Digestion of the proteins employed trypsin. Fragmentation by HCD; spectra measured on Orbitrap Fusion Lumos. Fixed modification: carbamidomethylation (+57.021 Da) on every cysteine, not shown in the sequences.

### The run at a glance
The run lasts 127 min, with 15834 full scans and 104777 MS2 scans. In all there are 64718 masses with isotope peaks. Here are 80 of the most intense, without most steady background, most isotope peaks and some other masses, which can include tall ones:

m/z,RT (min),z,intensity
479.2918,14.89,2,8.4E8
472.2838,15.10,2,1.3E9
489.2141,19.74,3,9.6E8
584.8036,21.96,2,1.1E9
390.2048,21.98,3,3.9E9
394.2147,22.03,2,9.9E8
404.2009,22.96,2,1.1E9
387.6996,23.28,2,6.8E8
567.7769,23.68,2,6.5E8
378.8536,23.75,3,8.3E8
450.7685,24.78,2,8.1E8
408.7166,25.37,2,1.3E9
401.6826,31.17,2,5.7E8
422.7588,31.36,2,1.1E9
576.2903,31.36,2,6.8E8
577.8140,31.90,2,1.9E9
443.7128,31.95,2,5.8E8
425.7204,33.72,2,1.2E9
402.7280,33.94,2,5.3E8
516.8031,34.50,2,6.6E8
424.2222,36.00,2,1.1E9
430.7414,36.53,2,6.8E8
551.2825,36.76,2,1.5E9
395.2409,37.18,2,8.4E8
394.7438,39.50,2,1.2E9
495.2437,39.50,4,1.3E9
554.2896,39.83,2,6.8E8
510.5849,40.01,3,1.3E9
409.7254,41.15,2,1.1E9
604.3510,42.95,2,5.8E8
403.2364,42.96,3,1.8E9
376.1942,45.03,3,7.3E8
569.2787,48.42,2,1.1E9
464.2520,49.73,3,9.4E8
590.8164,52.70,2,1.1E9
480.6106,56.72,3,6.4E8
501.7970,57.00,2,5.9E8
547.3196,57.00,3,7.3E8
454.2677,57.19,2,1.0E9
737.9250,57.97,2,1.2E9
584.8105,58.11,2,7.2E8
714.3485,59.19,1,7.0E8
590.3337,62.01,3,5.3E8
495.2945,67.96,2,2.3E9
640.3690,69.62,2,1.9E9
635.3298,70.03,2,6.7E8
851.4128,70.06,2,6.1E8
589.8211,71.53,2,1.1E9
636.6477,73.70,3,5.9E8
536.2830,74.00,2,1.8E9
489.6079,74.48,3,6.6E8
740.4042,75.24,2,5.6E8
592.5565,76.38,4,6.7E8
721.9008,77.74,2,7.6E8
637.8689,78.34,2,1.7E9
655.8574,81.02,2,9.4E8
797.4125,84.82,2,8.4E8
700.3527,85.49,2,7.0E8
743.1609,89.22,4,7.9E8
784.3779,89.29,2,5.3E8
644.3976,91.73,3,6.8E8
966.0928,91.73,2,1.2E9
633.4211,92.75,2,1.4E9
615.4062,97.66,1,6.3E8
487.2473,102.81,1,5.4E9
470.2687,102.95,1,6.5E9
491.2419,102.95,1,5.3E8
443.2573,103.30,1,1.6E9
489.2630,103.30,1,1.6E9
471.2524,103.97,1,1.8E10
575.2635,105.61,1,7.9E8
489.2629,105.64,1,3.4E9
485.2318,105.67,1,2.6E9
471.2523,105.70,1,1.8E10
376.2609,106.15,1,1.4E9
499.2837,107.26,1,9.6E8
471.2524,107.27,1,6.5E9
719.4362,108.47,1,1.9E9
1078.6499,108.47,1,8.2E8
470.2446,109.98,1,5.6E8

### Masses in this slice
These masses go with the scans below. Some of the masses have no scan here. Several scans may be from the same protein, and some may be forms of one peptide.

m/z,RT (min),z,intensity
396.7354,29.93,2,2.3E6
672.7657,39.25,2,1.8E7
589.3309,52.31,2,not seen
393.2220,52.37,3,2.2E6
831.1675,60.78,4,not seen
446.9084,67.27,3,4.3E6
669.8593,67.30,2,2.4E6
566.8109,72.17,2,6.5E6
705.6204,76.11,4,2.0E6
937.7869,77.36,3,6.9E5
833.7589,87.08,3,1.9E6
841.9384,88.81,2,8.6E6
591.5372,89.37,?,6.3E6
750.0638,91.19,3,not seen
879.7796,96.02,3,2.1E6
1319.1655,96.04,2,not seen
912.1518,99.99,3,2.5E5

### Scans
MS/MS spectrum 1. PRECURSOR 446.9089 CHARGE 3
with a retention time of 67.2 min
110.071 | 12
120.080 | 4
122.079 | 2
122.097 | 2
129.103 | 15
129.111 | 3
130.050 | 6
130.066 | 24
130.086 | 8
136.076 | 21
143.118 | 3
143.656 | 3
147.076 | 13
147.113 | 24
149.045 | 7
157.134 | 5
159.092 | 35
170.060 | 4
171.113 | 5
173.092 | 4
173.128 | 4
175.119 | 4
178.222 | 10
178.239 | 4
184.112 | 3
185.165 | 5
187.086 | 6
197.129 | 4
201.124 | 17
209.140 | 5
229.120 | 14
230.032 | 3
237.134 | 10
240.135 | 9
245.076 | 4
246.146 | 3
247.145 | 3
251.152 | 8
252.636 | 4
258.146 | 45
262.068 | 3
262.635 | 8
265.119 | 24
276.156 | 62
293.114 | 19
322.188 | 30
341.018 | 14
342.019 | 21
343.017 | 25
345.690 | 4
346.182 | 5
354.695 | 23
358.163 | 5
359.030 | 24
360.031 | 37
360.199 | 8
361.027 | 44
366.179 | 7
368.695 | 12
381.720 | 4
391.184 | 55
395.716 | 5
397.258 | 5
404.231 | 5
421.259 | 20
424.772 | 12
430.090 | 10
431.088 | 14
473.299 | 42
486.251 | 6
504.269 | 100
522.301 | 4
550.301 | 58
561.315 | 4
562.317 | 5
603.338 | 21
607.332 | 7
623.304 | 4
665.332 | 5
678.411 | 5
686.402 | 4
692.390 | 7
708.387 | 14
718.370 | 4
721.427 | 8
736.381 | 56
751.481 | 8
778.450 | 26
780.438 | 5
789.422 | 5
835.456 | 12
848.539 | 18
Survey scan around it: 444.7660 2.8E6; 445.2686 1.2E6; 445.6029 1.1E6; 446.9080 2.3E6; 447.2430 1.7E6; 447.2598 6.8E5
Marked peaks:
110.071,imm(H)
129.103,y1-H2O+
130.086,y1-NH3+
147.113,y1+
157.134,a2+
159.092,imm(W)
201.124,internal VE-CO
209.140,internal HV-CO
229.120,internal VE
237.134,internal HV
245.076,internal DE
251.152,internal LH
252.636,y4++
258.146,y2-H2O+
276.156,y2+
322.188,b3+
358.163,internal IDE
366.179,internal HVE
368.695,b6++
391.184,y3+
421.259,b4+
504.269,y4+
550.301,b5+
603.338,y5+
708.387,a6+
718.370,b6-H2O+
736.381,b6+
789.422,y6+
835.456,b7+
Hits:
* ALHVEWVIDEK (99%)

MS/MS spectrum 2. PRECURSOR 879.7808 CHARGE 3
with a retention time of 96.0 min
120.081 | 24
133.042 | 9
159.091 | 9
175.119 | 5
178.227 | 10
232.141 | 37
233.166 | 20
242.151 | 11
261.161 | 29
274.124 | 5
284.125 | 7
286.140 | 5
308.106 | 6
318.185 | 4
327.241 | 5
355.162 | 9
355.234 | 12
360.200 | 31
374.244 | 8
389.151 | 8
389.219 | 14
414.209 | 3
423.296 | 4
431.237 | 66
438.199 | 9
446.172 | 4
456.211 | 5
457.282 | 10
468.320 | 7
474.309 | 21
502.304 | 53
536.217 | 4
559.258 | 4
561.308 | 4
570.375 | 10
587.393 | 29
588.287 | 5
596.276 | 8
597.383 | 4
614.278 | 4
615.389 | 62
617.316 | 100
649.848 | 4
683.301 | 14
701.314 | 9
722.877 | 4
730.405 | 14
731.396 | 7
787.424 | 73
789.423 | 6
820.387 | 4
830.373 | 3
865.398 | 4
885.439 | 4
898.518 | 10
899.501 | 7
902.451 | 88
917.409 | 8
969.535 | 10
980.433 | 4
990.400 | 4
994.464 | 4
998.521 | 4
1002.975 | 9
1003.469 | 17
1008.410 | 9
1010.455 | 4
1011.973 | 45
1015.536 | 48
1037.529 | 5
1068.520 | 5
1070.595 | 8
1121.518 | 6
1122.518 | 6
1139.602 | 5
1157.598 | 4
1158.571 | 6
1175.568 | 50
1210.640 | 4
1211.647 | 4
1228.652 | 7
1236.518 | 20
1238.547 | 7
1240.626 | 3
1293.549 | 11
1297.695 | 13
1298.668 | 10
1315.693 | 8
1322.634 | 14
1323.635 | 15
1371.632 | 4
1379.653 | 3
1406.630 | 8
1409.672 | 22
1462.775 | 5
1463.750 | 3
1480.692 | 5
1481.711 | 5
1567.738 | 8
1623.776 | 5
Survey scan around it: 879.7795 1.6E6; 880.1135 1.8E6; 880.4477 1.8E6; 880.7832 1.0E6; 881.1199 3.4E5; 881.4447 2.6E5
Marked peaks:
120.081,imm(F)
133.042,imm(C(cam))
159.091,imm(W)
175.119,y1+
232.141,y2+
233.166,a2+
242.151,internal LGA
261.161,b2+
274.124,internal CL
284.125,internal PGE
286.140,internal LDG
308.106,internal FC
318.185,internal FLG
355.162,internal PGEA
355.234,internal LGAL
360.200,y3+
374.244,b3+
389.151,internal CLD
389.219,internal FLGA
414.209,y4-NH3+
431.237,y4+
446.172,internal CLDG
456.211,internal PGEAT
474.309,a5+
502.304,b5+
536.217,internal FCLD
587.393,a6+
588.287,y10++
597.383,b6-H2O+
615.389,b6+
617.316,y5+
730.405,y6+
787.424,y7+
902.451,y8+
969.535,b10+
1002.975,y19-H2O++
1003.469,y19-NH3++
1011.973,y19++
1015.536,y9+
1068.520,y20++
1070.595,b11+
1175.568,y10+
1210.640,b13-H2O+
1211.647,b13-H2O+ M+1
1228.652,b13+
1315.693,b14+
1322.634,y11+
1323.635,y11+ M+1
1409.672,y12+
1462.775,b15+
1567.738,y14+
Hits:
* LFLGALPGEATSASFCLDGLWAQGR (99%)

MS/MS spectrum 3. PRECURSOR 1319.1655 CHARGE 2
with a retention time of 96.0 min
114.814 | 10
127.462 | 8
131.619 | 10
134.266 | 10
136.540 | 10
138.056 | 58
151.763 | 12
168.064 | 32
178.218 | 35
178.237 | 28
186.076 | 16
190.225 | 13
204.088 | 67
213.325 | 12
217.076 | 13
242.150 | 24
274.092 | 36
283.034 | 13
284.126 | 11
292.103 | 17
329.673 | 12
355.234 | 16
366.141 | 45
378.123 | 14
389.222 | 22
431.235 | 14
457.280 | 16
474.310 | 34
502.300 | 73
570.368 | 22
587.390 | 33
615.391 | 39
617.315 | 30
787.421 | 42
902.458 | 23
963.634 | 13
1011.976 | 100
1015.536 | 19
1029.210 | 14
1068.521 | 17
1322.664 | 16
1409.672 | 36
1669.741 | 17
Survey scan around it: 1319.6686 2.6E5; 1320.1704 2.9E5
The same neutral mass as scan 2, at another charge and at about the same time. Shared peaks include scan 2's y4+, y5+, y7+, y8+, y9+, y12+, y19++ and y20++.
Marked peaks:
242.150,internal LGA
284.126,internal PGE
355.234,internal LGAL
389.222,internal FLGA
431.235,y4+
474.310,a5+
502.300,b5+
587.390,a6+
615.391,b6+
617.315,y5+
787.421,y7+
902.458,y8+
1011.976,y19++
1015.536,y9+
1068.521,y20++
1409.672,y12+
Hits:
* LFLGALPGEATSASFCLDGLWAQGR (90%)

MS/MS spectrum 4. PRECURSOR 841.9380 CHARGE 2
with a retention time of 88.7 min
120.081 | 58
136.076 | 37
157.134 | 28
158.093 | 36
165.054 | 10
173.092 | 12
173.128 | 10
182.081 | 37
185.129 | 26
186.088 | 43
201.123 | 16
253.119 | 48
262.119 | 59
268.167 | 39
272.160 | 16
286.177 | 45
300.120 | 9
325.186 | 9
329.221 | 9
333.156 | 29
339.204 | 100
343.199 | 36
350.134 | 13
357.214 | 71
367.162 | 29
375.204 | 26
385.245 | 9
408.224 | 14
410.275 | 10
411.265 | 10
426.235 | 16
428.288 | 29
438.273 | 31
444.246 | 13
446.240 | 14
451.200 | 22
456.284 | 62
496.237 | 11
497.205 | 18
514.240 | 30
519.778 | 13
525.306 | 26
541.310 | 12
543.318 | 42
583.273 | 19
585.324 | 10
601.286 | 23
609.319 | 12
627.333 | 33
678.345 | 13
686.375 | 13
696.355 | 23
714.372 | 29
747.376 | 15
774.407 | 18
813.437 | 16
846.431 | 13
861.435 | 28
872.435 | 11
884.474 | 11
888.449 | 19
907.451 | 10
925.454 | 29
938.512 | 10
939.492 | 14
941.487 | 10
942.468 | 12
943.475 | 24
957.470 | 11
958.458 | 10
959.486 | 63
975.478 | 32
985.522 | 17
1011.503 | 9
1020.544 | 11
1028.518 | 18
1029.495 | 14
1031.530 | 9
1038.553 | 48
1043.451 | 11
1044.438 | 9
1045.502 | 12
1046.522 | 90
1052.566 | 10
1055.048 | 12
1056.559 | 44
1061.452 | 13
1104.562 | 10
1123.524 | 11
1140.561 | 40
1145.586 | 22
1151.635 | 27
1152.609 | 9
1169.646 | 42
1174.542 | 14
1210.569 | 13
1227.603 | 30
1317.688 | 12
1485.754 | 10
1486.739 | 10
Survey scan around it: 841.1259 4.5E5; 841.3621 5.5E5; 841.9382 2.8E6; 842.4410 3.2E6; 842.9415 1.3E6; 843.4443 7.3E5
Marked peaks:
120.081,imm(F)
136.076,imm(Y)
157.134,a2+
158.093,internal NA-CO
173.092,internal TA
182.081,y1+
185.129,b2+
186.088,internal NA
253.119,y2+
262.119,internal FN
268.167,b3-H2O+
272.160,internal TAV
286.177,b3+
300.120,internal SPD
329.221,a4+
333.156,internal FNA
339.204,b4-H2O+
350.134,y3-NH3+
357.214,b4+
367.162,y3+
375.204,internal LFN
385.245,internal LTAV
428.288,a5+
438.273,b5-H2O+
446.240,internal LFNA
456.284,b5+
497.205,y4-NH3+
525.306,b6-H2O+
543.318,b6+
627.333,internal PDSTLL
943.475,b10+
1038.553,b11-H2O+
1056.559,b11+
1123.524,y10-NH3+
1140.561,y10+
1151.635,b12-H2O+
1169.646,b12+
1210.569,y11-NH3+
1227.603,y11+
Hits:
* ALTAVSPDSTLLFNAY (99%)

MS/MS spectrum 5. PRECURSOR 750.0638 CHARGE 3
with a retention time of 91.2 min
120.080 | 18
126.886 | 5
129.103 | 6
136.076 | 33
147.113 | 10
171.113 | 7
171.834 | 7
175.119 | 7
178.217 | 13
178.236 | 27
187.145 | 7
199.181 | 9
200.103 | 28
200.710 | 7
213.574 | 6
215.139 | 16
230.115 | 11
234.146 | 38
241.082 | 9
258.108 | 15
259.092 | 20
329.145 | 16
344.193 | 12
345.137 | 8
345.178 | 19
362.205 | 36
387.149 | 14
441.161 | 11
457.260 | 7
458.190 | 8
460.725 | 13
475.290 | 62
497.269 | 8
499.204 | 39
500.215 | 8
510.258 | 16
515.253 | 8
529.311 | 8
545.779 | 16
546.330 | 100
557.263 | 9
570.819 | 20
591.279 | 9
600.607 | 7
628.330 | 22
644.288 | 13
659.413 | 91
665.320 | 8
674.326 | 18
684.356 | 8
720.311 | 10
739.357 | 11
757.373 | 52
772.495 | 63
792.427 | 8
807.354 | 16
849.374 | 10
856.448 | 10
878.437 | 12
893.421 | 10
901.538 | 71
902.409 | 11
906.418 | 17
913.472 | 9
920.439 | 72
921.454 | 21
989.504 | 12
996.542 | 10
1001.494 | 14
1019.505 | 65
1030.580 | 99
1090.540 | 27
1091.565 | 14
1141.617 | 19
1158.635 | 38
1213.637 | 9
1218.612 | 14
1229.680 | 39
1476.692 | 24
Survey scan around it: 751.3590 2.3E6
Marked peaks:
129.103,y1-H2O+
136.076,imm(Y)
147.113,y1+
171.113,internal GL
187.145,a2+
200.103,internal AQ
215.139,b2+
230.115,internal QE-CO
234.146,y2+
241.082,internal EE-H2O
258.108,internal QE
259.092,internal EE
329.145,internal AQE
344.193,y3-H2O+
345.178,y3-NH3+
362.205,y3+
458.190,internal AQEE
475.290,y4+
515.253,b5+
546.330,y5+
570.819,y10-H2O++
628.330,b6+
659.413,y6+
739.357,b7-H2O+
757.373,b7+
772.495,y7+
901.538,y8+
920.439,b8+
1001.494,b9-H2O+
1019.505,b9+
1030.580,y9+
1090.540,b10+
1141.617,y10-NH3+
1158.635,y10+
1218.612,b11+
1229.680,y11+
1476.692,b13+
Hits:
* ITDQGLEYVAQEELLALQSK (99%)

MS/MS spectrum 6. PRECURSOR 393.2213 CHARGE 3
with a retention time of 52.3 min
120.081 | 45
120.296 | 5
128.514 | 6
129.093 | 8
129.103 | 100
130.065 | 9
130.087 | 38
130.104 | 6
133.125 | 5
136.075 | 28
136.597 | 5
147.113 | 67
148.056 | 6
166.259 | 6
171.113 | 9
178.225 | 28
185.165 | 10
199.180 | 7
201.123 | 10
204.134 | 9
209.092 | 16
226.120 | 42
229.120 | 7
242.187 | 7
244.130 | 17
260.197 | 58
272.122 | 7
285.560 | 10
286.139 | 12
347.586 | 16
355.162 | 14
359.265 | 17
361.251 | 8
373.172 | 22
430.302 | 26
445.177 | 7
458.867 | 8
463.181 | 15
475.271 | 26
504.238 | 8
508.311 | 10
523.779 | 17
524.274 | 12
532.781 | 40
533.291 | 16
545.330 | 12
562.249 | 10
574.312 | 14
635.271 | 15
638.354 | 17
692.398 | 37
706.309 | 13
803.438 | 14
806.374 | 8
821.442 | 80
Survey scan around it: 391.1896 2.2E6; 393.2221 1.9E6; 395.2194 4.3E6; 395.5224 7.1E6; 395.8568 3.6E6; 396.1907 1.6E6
Marked peaks:
120.081,imm(F)
129.103,y1-H2O+
130.087,y1-NH3+
130.104,y1-H2O+ M+1
147.113,y1+
171.113,internal AV
201.123,a2+
229.120,b2+
242.187,y2-H2O+
244.130,internal DK
260.197,y2+
286.139,internal DAV
355.162,internal DKE-H2O
359.265,y3+
373.172,internal DKE
430.302,y4+
463.181,internal EFDA
475.271,y8++
523.779,y9-H2O++
524.274,y9-NH3++
532.781,y9++
545.330,y5+
692.398,y6+
803.438,y7-H2O+
821.442,y7+
Hits:
* IDKEFDAVLK (99%)

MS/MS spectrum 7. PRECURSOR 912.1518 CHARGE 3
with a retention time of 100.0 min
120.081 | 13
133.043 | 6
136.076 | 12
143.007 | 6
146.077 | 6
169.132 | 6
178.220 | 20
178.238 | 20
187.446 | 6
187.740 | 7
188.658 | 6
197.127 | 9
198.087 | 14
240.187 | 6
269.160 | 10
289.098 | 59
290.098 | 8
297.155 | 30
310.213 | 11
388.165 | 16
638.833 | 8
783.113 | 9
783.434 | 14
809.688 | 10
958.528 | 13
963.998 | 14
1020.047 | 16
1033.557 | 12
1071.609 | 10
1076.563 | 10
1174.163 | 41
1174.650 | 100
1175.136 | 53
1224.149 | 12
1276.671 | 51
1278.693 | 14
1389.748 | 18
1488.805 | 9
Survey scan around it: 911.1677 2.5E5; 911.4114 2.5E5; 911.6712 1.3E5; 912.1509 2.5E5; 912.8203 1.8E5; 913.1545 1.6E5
Marked peaks:
120.081,imm(F)
133.043,imm(C(cam))
136.076,imm(Y)
289.098,b3+
310.213,internal PVI
388.165,b4+
638.833,y10++
1276.671,y10+
1389.748,y11+
1488.805,y12+
Hits:
* AGCVPVIIADSYVLPFSEVLDWKR (60%)
* anything else (40%)

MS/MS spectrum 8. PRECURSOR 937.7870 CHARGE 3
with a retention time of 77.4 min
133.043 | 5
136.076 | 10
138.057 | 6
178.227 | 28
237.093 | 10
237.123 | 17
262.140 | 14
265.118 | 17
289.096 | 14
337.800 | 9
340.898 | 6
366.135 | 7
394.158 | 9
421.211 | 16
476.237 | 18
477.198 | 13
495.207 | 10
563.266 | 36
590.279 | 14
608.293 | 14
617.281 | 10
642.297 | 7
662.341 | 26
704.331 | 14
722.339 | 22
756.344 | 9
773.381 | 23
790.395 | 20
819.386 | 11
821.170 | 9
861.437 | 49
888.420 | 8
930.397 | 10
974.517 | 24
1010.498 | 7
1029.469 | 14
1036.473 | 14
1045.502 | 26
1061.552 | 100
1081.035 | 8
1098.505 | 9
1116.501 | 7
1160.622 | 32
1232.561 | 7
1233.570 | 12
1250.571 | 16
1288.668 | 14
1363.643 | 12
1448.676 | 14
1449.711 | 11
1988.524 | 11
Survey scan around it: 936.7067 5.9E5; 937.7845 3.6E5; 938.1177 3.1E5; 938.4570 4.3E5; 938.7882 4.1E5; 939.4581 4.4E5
Marked peaks:
133.043,imm(C(cam))
136.076,imm(Y)
237.123,a2+
262.140,y2+
265.118,b2+
289.096,internal CQ
394.158,b3+
476.237,y4+
477.198,b4-H2O+
495.207,b4+
563.266,y5+
590.279,b5-H2O+
608.293,b5+
662.341,y6+
704.331,b6-H2O+
722.339,b6+
773.381,y7-NH3+
790.395,y7+
819.386,b7+
861.437,y8+
974.517,y9+
1045.502,y20++
1061.552,y10+
1160.622,y11+
1232.561,b12-H2O+
1250.571,b12+
1288.668,y12+
1363.643,b13+
1448.676,y13+
Hits:
* TYETINPTDGSALCQVSLAQVSDVDK (99%)

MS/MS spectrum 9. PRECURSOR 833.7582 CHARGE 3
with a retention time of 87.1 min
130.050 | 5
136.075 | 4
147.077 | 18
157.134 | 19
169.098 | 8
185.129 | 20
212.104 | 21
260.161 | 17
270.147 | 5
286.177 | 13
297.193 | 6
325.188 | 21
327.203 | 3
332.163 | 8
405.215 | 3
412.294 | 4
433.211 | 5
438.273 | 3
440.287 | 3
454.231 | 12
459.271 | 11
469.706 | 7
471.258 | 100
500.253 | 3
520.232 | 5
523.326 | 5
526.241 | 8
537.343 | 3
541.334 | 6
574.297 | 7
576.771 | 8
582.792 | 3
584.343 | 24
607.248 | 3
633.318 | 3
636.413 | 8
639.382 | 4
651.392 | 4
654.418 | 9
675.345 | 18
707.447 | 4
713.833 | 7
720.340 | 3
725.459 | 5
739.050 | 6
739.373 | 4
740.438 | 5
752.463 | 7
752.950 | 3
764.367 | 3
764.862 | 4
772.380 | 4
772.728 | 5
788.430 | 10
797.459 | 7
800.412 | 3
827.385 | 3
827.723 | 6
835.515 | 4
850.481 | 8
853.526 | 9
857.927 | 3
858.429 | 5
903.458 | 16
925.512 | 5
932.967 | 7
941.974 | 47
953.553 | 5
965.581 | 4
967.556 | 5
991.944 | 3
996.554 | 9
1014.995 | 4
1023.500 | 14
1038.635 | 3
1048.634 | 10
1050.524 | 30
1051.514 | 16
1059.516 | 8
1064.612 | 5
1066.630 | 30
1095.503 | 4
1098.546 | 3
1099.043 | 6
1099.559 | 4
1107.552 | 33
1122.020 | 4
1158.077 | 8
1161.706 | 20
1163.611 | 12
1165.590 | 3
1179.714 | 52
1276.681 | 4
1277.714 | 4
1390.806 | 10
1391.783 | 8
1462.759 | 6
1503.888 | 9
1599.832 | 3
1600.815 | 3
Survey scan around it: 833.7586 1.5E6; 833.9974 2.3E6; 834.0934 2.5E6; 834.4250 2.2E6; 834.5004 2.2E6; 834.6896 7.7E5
Marked peaks:
136.075,imm(Y)
157.134,a2+
185.129,b2+
270.147,internal TPA
286.177,b3+
332.163,internal PAY
433.211,internal TPAY
459.271,y4+
500.253,internal PAYPA
574.297,y5+
607.248,internal PAN[Deamidated]HAD
675.345,y6+
772.380,y21+++
788.430,y7+
800.412,y14++
857.927,y15++
858.429,y15++ M+1
903.458,y8+
932.967,y17-H2O++
941.974,y17++
1014.995,y18-NH3++
1023.500,y18++
1050.524,y9+
1098.546,y20-H2O++
1099.043,y20-NH3++
1107.552,y20++
1158.077,y21++
1163.611,y10+
1462.759,y13+
1599.832,y14+
Hits:
* AITPAYPAN[Deamidated]HADIIFDITDGNLR (98%)

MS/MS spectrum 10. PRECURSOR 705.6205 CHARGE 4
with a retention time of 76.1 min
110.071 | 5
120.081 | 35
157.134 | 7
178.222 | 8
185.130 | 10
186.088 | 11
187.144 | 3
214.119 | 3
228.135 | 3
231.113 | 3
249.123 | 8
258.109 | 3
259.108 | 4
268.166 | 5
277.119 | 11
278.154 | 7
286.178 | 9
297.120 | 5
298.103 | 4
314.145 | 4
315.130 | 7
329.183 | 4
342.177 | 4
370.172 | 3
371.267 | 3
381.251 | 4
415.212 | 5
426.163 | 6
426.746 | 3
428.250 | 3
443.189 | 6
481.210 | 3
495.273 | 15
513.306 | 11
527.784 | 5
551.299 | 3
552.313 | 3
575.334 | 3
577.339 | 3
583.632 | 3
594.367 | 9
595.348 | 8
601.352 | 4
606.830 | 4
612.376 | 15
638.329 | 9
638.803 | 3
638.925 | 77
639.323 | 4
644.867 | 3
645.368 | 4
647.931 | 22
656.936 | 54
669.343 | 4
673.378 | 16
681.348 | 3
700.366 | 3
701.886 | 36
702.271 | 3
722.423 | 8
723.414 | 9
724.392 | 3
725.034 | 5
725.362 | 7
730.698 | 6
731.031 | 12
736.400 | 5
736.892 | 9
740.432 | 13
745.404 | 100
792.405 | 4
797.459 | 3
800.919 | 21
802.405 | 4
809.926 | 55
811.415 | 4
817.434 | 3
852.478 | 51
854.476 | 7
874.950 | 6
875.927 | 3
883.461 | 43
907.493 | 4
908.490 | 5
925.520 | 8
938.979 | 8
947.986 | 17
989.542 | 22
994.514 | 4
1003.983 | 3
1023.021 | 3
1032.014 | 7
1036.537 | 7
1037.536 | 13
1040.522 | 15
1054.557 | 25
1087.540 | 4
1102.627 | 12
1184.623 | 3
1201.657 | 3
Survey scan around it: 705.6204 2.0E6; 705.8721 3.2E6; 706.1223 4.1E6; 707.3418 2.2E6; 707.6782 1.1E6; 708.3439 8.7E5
Marked peaks:
110.071,imm(H)
120.081,imm(F)
157.134,a2+
185.130,b2+
186.088,internal QG
214.119,internal NV
228.135,internal LN
249.123,internal EF-CO
258.109,internal QE
259.108,internal EF-H2O
268.166,b3-H2O+
277.119,internal EF
278.154,y2+
286.178,b3+
297.120,internal GQE-H2O
314.145,internal QGQ
315.130,internal GQE
329.183,internal TLN
342.177,internal NVQ
381.251,b4-H2O+
415.212,y3+
426.746,y7++
428.250,internal TLNV
443.189,internal QGQE
495.273,y8++
513.306,b5+
575.334,internal PLNLH
594.367,b6-H2O+
595.348,b6-NH3+
601.352,y10++
612.376,b6+
644.867,y11++
645.368,y11++ M+1
673.378,y12++
701.886,y13++
722.423,b7-H2O+
723.414,b7-NH3+
736.400,y14-H2O++
736.892,y14-NH3++
740.432,b7+
745.404,y14++
797.459,b8+
800.919,y15-H2O++
809.926,y15++
852.478,y7+
874.950,y16-NH3++
883.461,y16++
907.493,b9-H2O+
908.490,b9-NH3+
925.520,b9+
938.979,y17-H2O++
947.986,y17++
989.542,y8+
1032.014,y19-NH3++
1036.537,b10-H2O+
1037.536,b10-NH3+
1040.522,y19++
1054.557,b10+
1102.627,y9+
Hits:
* LATLNVQGQEFESGGSVIHPLNLHMK (99%)

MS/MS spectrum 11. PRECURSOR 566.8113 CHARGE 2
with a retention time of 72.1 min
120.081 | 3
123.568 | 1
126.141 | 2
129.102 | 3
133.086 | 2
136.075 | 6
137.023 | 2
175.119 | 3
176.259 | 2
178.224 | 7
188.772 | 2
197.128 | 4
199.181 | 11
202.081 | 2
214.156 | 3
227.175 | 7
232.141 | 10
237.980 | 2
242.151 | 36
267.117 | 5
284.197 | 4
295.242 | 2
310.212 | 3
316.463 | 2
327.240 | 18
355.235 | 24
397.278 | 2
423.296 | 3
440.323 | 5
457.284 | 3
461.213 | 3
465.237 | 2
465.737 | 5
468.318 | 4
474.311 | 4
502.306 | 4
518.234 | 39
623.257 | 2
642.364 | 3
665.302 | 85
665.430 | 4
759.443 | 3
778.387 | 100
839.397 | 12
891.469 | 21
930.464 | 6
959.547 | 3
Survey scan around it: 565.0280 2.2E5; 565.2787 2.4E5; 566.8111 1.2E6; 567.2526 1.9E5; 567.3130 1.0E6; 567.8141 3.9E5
Marked peaks:
120.081,imm(F)
175.119,y1+
199.181,internal LI-CO
214.156,a3+
227.175,internal LI
232.141,y2+
242.151,b3+
284.197,internal GLI
327.240,a4+
355.235,b4+
440.323,a5+
461.213,y4+
468.318,b5+
518.234,y5+
665.302,y6+
778.387,y7+
891.469,y8+
Hits:
* AGLILFGNDGR (99%)

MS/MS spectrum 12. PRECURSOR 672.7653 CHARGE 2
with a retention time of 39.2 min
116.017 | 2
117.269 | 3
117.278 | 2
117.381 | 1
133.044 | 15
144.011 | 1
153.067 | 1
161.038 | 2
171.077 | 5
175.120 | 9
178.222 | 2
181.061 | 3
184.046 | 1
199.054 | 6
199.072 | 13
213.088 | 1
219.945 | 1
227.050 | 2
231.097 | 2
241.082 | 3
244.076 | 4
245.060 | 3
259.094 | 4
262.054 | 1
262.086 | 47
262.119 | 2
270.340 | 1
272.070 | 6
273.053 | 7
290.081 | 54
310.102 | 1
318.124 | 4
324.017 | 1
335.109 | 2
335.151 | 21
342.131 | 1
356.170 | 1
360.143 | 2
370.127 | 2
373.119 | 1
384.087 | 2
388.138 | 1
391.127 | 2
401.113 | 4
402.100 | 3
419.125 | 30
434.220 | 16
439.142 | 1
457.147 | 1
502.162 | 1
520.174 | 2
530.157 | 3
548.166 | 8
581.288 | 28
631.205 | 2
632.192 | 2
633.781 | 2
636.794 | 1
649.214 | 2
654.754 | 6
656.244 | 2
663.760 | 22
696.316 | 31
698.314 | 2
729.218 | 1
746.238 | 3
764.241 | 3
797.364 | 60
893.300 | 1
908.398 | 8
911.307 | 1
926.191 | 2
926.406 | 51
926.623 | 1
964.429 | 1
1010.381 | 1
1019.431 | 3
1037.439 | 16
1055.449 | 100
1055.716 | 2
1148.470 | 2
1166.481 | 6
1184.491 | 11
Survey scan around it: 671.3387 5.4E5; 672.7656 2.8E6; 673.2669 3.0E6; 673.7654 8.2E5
Marked peaks:
133.044,a1+
175.120,y1+
213.088,internal ET-H2O
231.097,internal ET
241.082,internal EE-H2O
259.094,internal EE
262.086,a2+
272.070,b2-H2O+
290.081,b2+
318.124,y2-NH3+
335.151,y2+
342.131,internal EET-H2O
360.143,internal EET
370.127,internal EEE-H2O
388.138,internal EEE
391.127,a3+
401.113,b3-H2O+
419.125,b3+
434.220,y3+
520.174,a4+
530.157,b4-H2O+
548.166,b4+
581.288,y4+
631.205,b5-H2O+
649.214,b5+
663.760,precursor-H2O++
696.316,y5+
746.238,b6-H2O+
764.241,b6+
797.364,y6+
893.300,b7-H2O+
908.398,y7-H2O+
911.307,b7+
926.406,y7+
1010.381,b8+
1037.439,y8-H2O+
1055.449,y8+
1166.481,y9-H2O+
1184.491,y9+
Hits:
* CEEETDFVCR (99%)

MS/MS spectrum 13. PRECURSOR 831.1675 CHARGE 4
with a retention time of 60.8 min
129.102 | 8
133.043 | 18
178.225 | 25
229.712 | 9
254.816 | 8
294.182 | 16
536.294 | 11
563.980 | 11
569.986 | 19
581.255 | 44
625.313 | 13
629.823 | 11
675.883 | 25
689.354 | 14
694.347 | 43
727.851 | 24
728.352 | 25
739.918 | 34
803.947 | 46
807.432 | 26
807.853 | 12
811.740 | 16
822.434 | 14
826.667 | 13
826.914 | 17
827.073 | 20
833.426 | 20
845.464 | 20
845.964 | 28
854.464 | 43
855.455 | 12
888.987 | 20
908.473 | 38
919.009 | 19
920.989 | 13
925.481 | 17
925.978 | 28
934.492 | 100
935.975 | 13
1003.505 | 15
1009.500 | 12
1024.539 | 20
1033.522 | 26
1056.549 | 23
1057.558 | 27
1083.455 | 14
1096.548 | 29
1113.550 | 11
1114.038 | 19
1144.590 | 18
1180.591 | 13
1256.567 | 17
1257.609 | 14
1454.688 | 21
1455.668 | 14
Marked peaks:
129.102,y1-H2O+
133.043,imm(C(cam))
294.182,y2+
536.294,b14+++
569.986,b15+++
581.255,y5+
675.883,b12++
689.354,b18+++
694.347,y6+
727.851,y13++
728.352,y13++ M+1
739.918,b13++
803.947,b14++
807.432,y7+
807.853,y14++
826.667,precursor-H2O++++
826.914,precursor-NH3++++
845.464,b15-H2O++
845.964,b15-NH3++
854.464,b15++
908.473,y8+
925.481,b16-H2O++
925.978,b16-NH3++
934.492,b16++
1024.539,b18-H2O++
1033.522,b18++
1096.548,y10+
1113.550,b19++
1256.567,y11+
1454.688,y13+
Hits:
* KGHVLFRPTVSQQQTCPTCSTTLLN[Deamidated]GDFK (85%)
* anything else (15%)

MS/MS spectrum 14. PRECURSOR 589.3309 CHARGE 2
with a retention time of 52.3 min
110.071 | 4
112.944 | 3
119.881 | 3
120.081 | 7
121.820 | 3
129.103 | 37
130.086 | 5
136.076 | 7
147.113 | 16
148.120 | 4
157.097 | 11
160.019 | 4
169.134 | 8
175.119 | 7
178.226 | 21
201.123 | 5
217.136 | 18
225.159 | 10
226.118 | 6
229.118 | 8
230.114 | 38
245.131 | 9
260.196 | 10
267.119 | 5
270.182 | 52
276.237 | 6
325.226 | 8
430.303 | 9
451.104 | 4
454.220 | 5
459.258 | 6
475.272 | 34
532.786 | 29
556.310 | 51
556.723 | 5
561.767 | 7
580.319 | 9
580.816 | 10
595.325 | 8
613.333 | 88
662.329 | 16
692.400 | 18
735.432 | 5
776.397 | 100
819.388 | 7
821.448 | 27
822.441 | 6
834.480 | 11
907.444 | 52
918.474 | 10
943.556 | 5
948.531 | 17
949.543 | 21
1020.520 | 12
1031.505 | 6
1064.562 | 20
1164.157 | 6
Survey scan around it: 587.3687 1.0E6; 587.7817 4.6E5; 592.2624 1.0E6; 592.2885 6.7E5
The same neutral mass as scan 6, in a different charge state and at about the same time. Shared peaks include scan 6's b2+, y1+, y2+, y4+, y6+, y7+, y8++ and y9++.
Marked peaks:
120.081,imm(F)
129.103,y1-H2O+
130.086,y1-NH3+
147.113,y1+
201.123,a2+
229.118,b2+
260.196,y2+
430.303,y4+
475.272,y8++
532.786,y9++
580.319,precursor-H2O++
580.816,precursor-NH3++
692.400,y6+
819.388,b7+
821.448,y7+
949.543,y8+
1064.562,y9+
Hits:
* IDKEFDAVLK (99%)

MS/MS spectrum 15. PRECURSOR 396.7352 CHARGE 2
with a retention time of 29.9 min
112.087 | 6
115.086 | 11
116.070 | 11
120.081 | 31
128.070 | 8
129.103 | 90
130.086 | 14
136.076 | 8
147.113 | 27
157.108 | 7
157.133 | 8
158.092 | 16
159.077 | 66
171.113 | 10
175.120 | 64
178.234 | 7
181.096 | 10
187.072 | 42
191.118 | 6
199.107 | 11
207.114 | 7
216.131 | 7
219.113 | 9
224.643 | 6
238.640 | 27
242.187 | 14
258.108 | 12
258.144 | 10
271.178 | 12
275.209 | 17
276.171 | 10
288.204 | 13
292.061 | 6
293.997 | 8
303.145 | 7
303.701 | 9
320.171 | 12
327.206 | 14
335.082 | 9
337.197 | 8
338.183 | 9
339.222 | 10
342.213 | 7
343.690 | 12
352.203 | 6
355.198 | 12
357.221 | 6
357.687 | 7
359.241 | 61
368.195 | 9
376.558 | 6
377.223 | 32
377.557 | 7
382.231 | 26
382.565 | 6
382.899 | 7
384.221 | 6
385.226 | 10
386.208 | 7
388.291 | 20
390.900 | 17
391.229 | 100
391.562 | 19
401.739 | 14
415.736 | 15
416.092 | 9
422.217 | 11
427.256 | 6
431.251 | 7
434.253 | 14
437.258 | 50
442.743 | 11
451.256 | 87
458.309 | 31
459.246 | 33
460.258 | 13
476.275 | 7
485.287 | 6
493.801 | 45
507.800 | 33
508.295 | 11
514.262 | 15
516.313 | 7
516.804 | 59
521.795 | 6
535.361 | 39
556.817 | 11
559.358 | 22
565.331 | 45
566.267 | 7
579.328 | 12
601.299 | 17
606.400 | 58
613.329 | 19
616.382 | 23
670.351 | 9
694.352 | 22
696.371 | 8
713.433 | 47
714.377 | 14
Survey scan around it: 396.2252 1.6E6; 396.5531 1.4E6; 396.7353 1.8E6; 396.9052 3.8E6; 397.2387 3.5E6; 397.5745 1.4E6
Marked peaks:
120.081,imm(F)
129.103,y1-H2O+
130.086,y1-NH3+
147.113,y1+
159.077,a2+
187.072,b2+
258.108,b3+
275.209,y2+
303.701,y5++
339.222,y6++
388.291,y3+
535.361,y4+
606.400,y5+
Hits:
* DAAFLKK (99%)

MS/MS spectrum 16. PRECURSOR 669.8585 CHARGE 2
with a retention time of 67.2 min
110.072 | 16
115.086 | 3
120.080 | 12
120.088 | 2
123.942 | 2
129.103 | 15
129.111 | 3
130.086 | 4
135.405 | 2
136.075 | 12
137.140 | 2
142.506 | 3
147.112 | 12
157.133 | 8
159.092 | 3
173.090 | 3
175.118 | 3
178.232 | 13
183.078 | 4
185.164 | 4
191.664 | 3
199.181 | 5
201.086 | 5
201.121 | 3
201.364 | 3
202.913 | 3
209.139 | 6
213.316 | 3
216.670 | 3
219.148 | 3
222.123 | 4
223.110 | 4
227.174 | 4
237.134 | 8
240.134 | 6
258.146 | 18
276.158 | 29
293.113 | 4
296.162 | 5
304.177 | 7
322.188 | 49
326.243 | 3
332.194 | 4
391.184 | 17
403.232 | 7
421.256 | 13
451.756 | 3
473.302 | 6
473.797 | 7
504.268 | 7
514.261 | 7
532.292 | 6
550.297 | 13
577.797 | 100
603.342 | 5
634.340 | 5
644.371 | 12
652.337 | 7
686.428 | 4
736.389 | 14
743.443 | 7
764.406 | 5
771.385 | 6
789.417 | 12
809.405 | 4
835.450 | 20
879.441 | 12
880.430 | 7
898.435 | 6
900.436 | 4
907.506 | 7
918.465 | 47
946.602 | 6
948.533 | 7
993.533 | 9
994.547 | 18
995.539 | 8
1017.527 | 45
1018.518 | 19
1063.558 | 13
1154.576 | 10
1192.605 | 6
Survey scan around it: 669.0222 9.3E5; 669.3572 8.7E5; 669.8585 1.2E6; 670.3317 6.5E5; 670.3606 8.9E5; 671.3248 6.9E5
Same neutral mass as scan 1, at another charge and at about the same time. The peaks in common include scan 1's b6+, b7+, y1+, y2+, y3+, y4+, y5+ and y6+.
Marked peaks:
110.072,imm(H)
129.103,y1-H2O+
130.086,y1-NH3+
147.112,y1+
157.133,a2+
159.092,imm(W)
209.139,internal HV-CO
237.134,internal HV
258.146,y2-H2O+
276.158,y2+
304.177,b3-H2O+
322.188,b3+
391.184,y3+
421.256,b4+
504.268,y4+
550.297,b5+
577.797,y9++
603.342,y5+
634.340,y10++
736.389,b6+
789.417,y6+
835.450,b7+
918.465,y7+
948.533,b8+
1017.527,y8+
1063.558,b9+
1154.576,y9+
1192.605,b10+
Hits:
* ALHVEWVIDEK (99%)
Apparently also in the isolation window: EALGPSSQQISYVIQAQGK (3+, m/z 668.69): b2+ 201.086, y3+ 332.194, y4+ 403.232, y6+ 644.371, y7+ 743.443, b9+ 898.435, y9+ 993.533

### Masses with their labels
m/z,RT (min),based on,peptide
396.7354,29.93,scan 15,DAAFLKK
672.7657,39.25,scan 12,CEEETDFVCR
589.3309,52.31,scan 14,IDKEFDAVLK
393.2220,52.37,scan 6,IDKEFDAVLK
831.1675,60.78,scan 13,KGHVLFRPTVSQQQTCPTCSTTLLN[Deamidated]GDFK
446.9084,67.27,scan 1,ALHVEWVIDEK
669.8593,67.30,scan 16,ALHVEWVIDEK
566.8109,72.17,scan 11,AGLILFGNDGR
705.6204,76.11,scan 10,LATLNVQGQEFESGGSVIHPLNLHMK
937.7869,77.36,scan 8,TYETINPTDGSALCQVSLAQVSDVDK
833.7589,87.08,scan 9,AITPAYPAN[Deamidated]HADIIFDITDGNLR
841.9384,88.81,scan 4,ALTAVSPDSTLLFNAY
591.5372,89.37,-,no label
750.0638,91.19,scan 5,ITDQGLEYVAQEELLALQSK
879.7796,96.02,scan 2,LFLGALPGEATSASFCLDGLWAQGR
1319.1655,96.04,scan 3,LFLGALPGEATSASFCLDGLWAQGR
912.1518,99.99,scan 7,AGCVPVIIADSYVLPFSEVLDWKR (uncertain)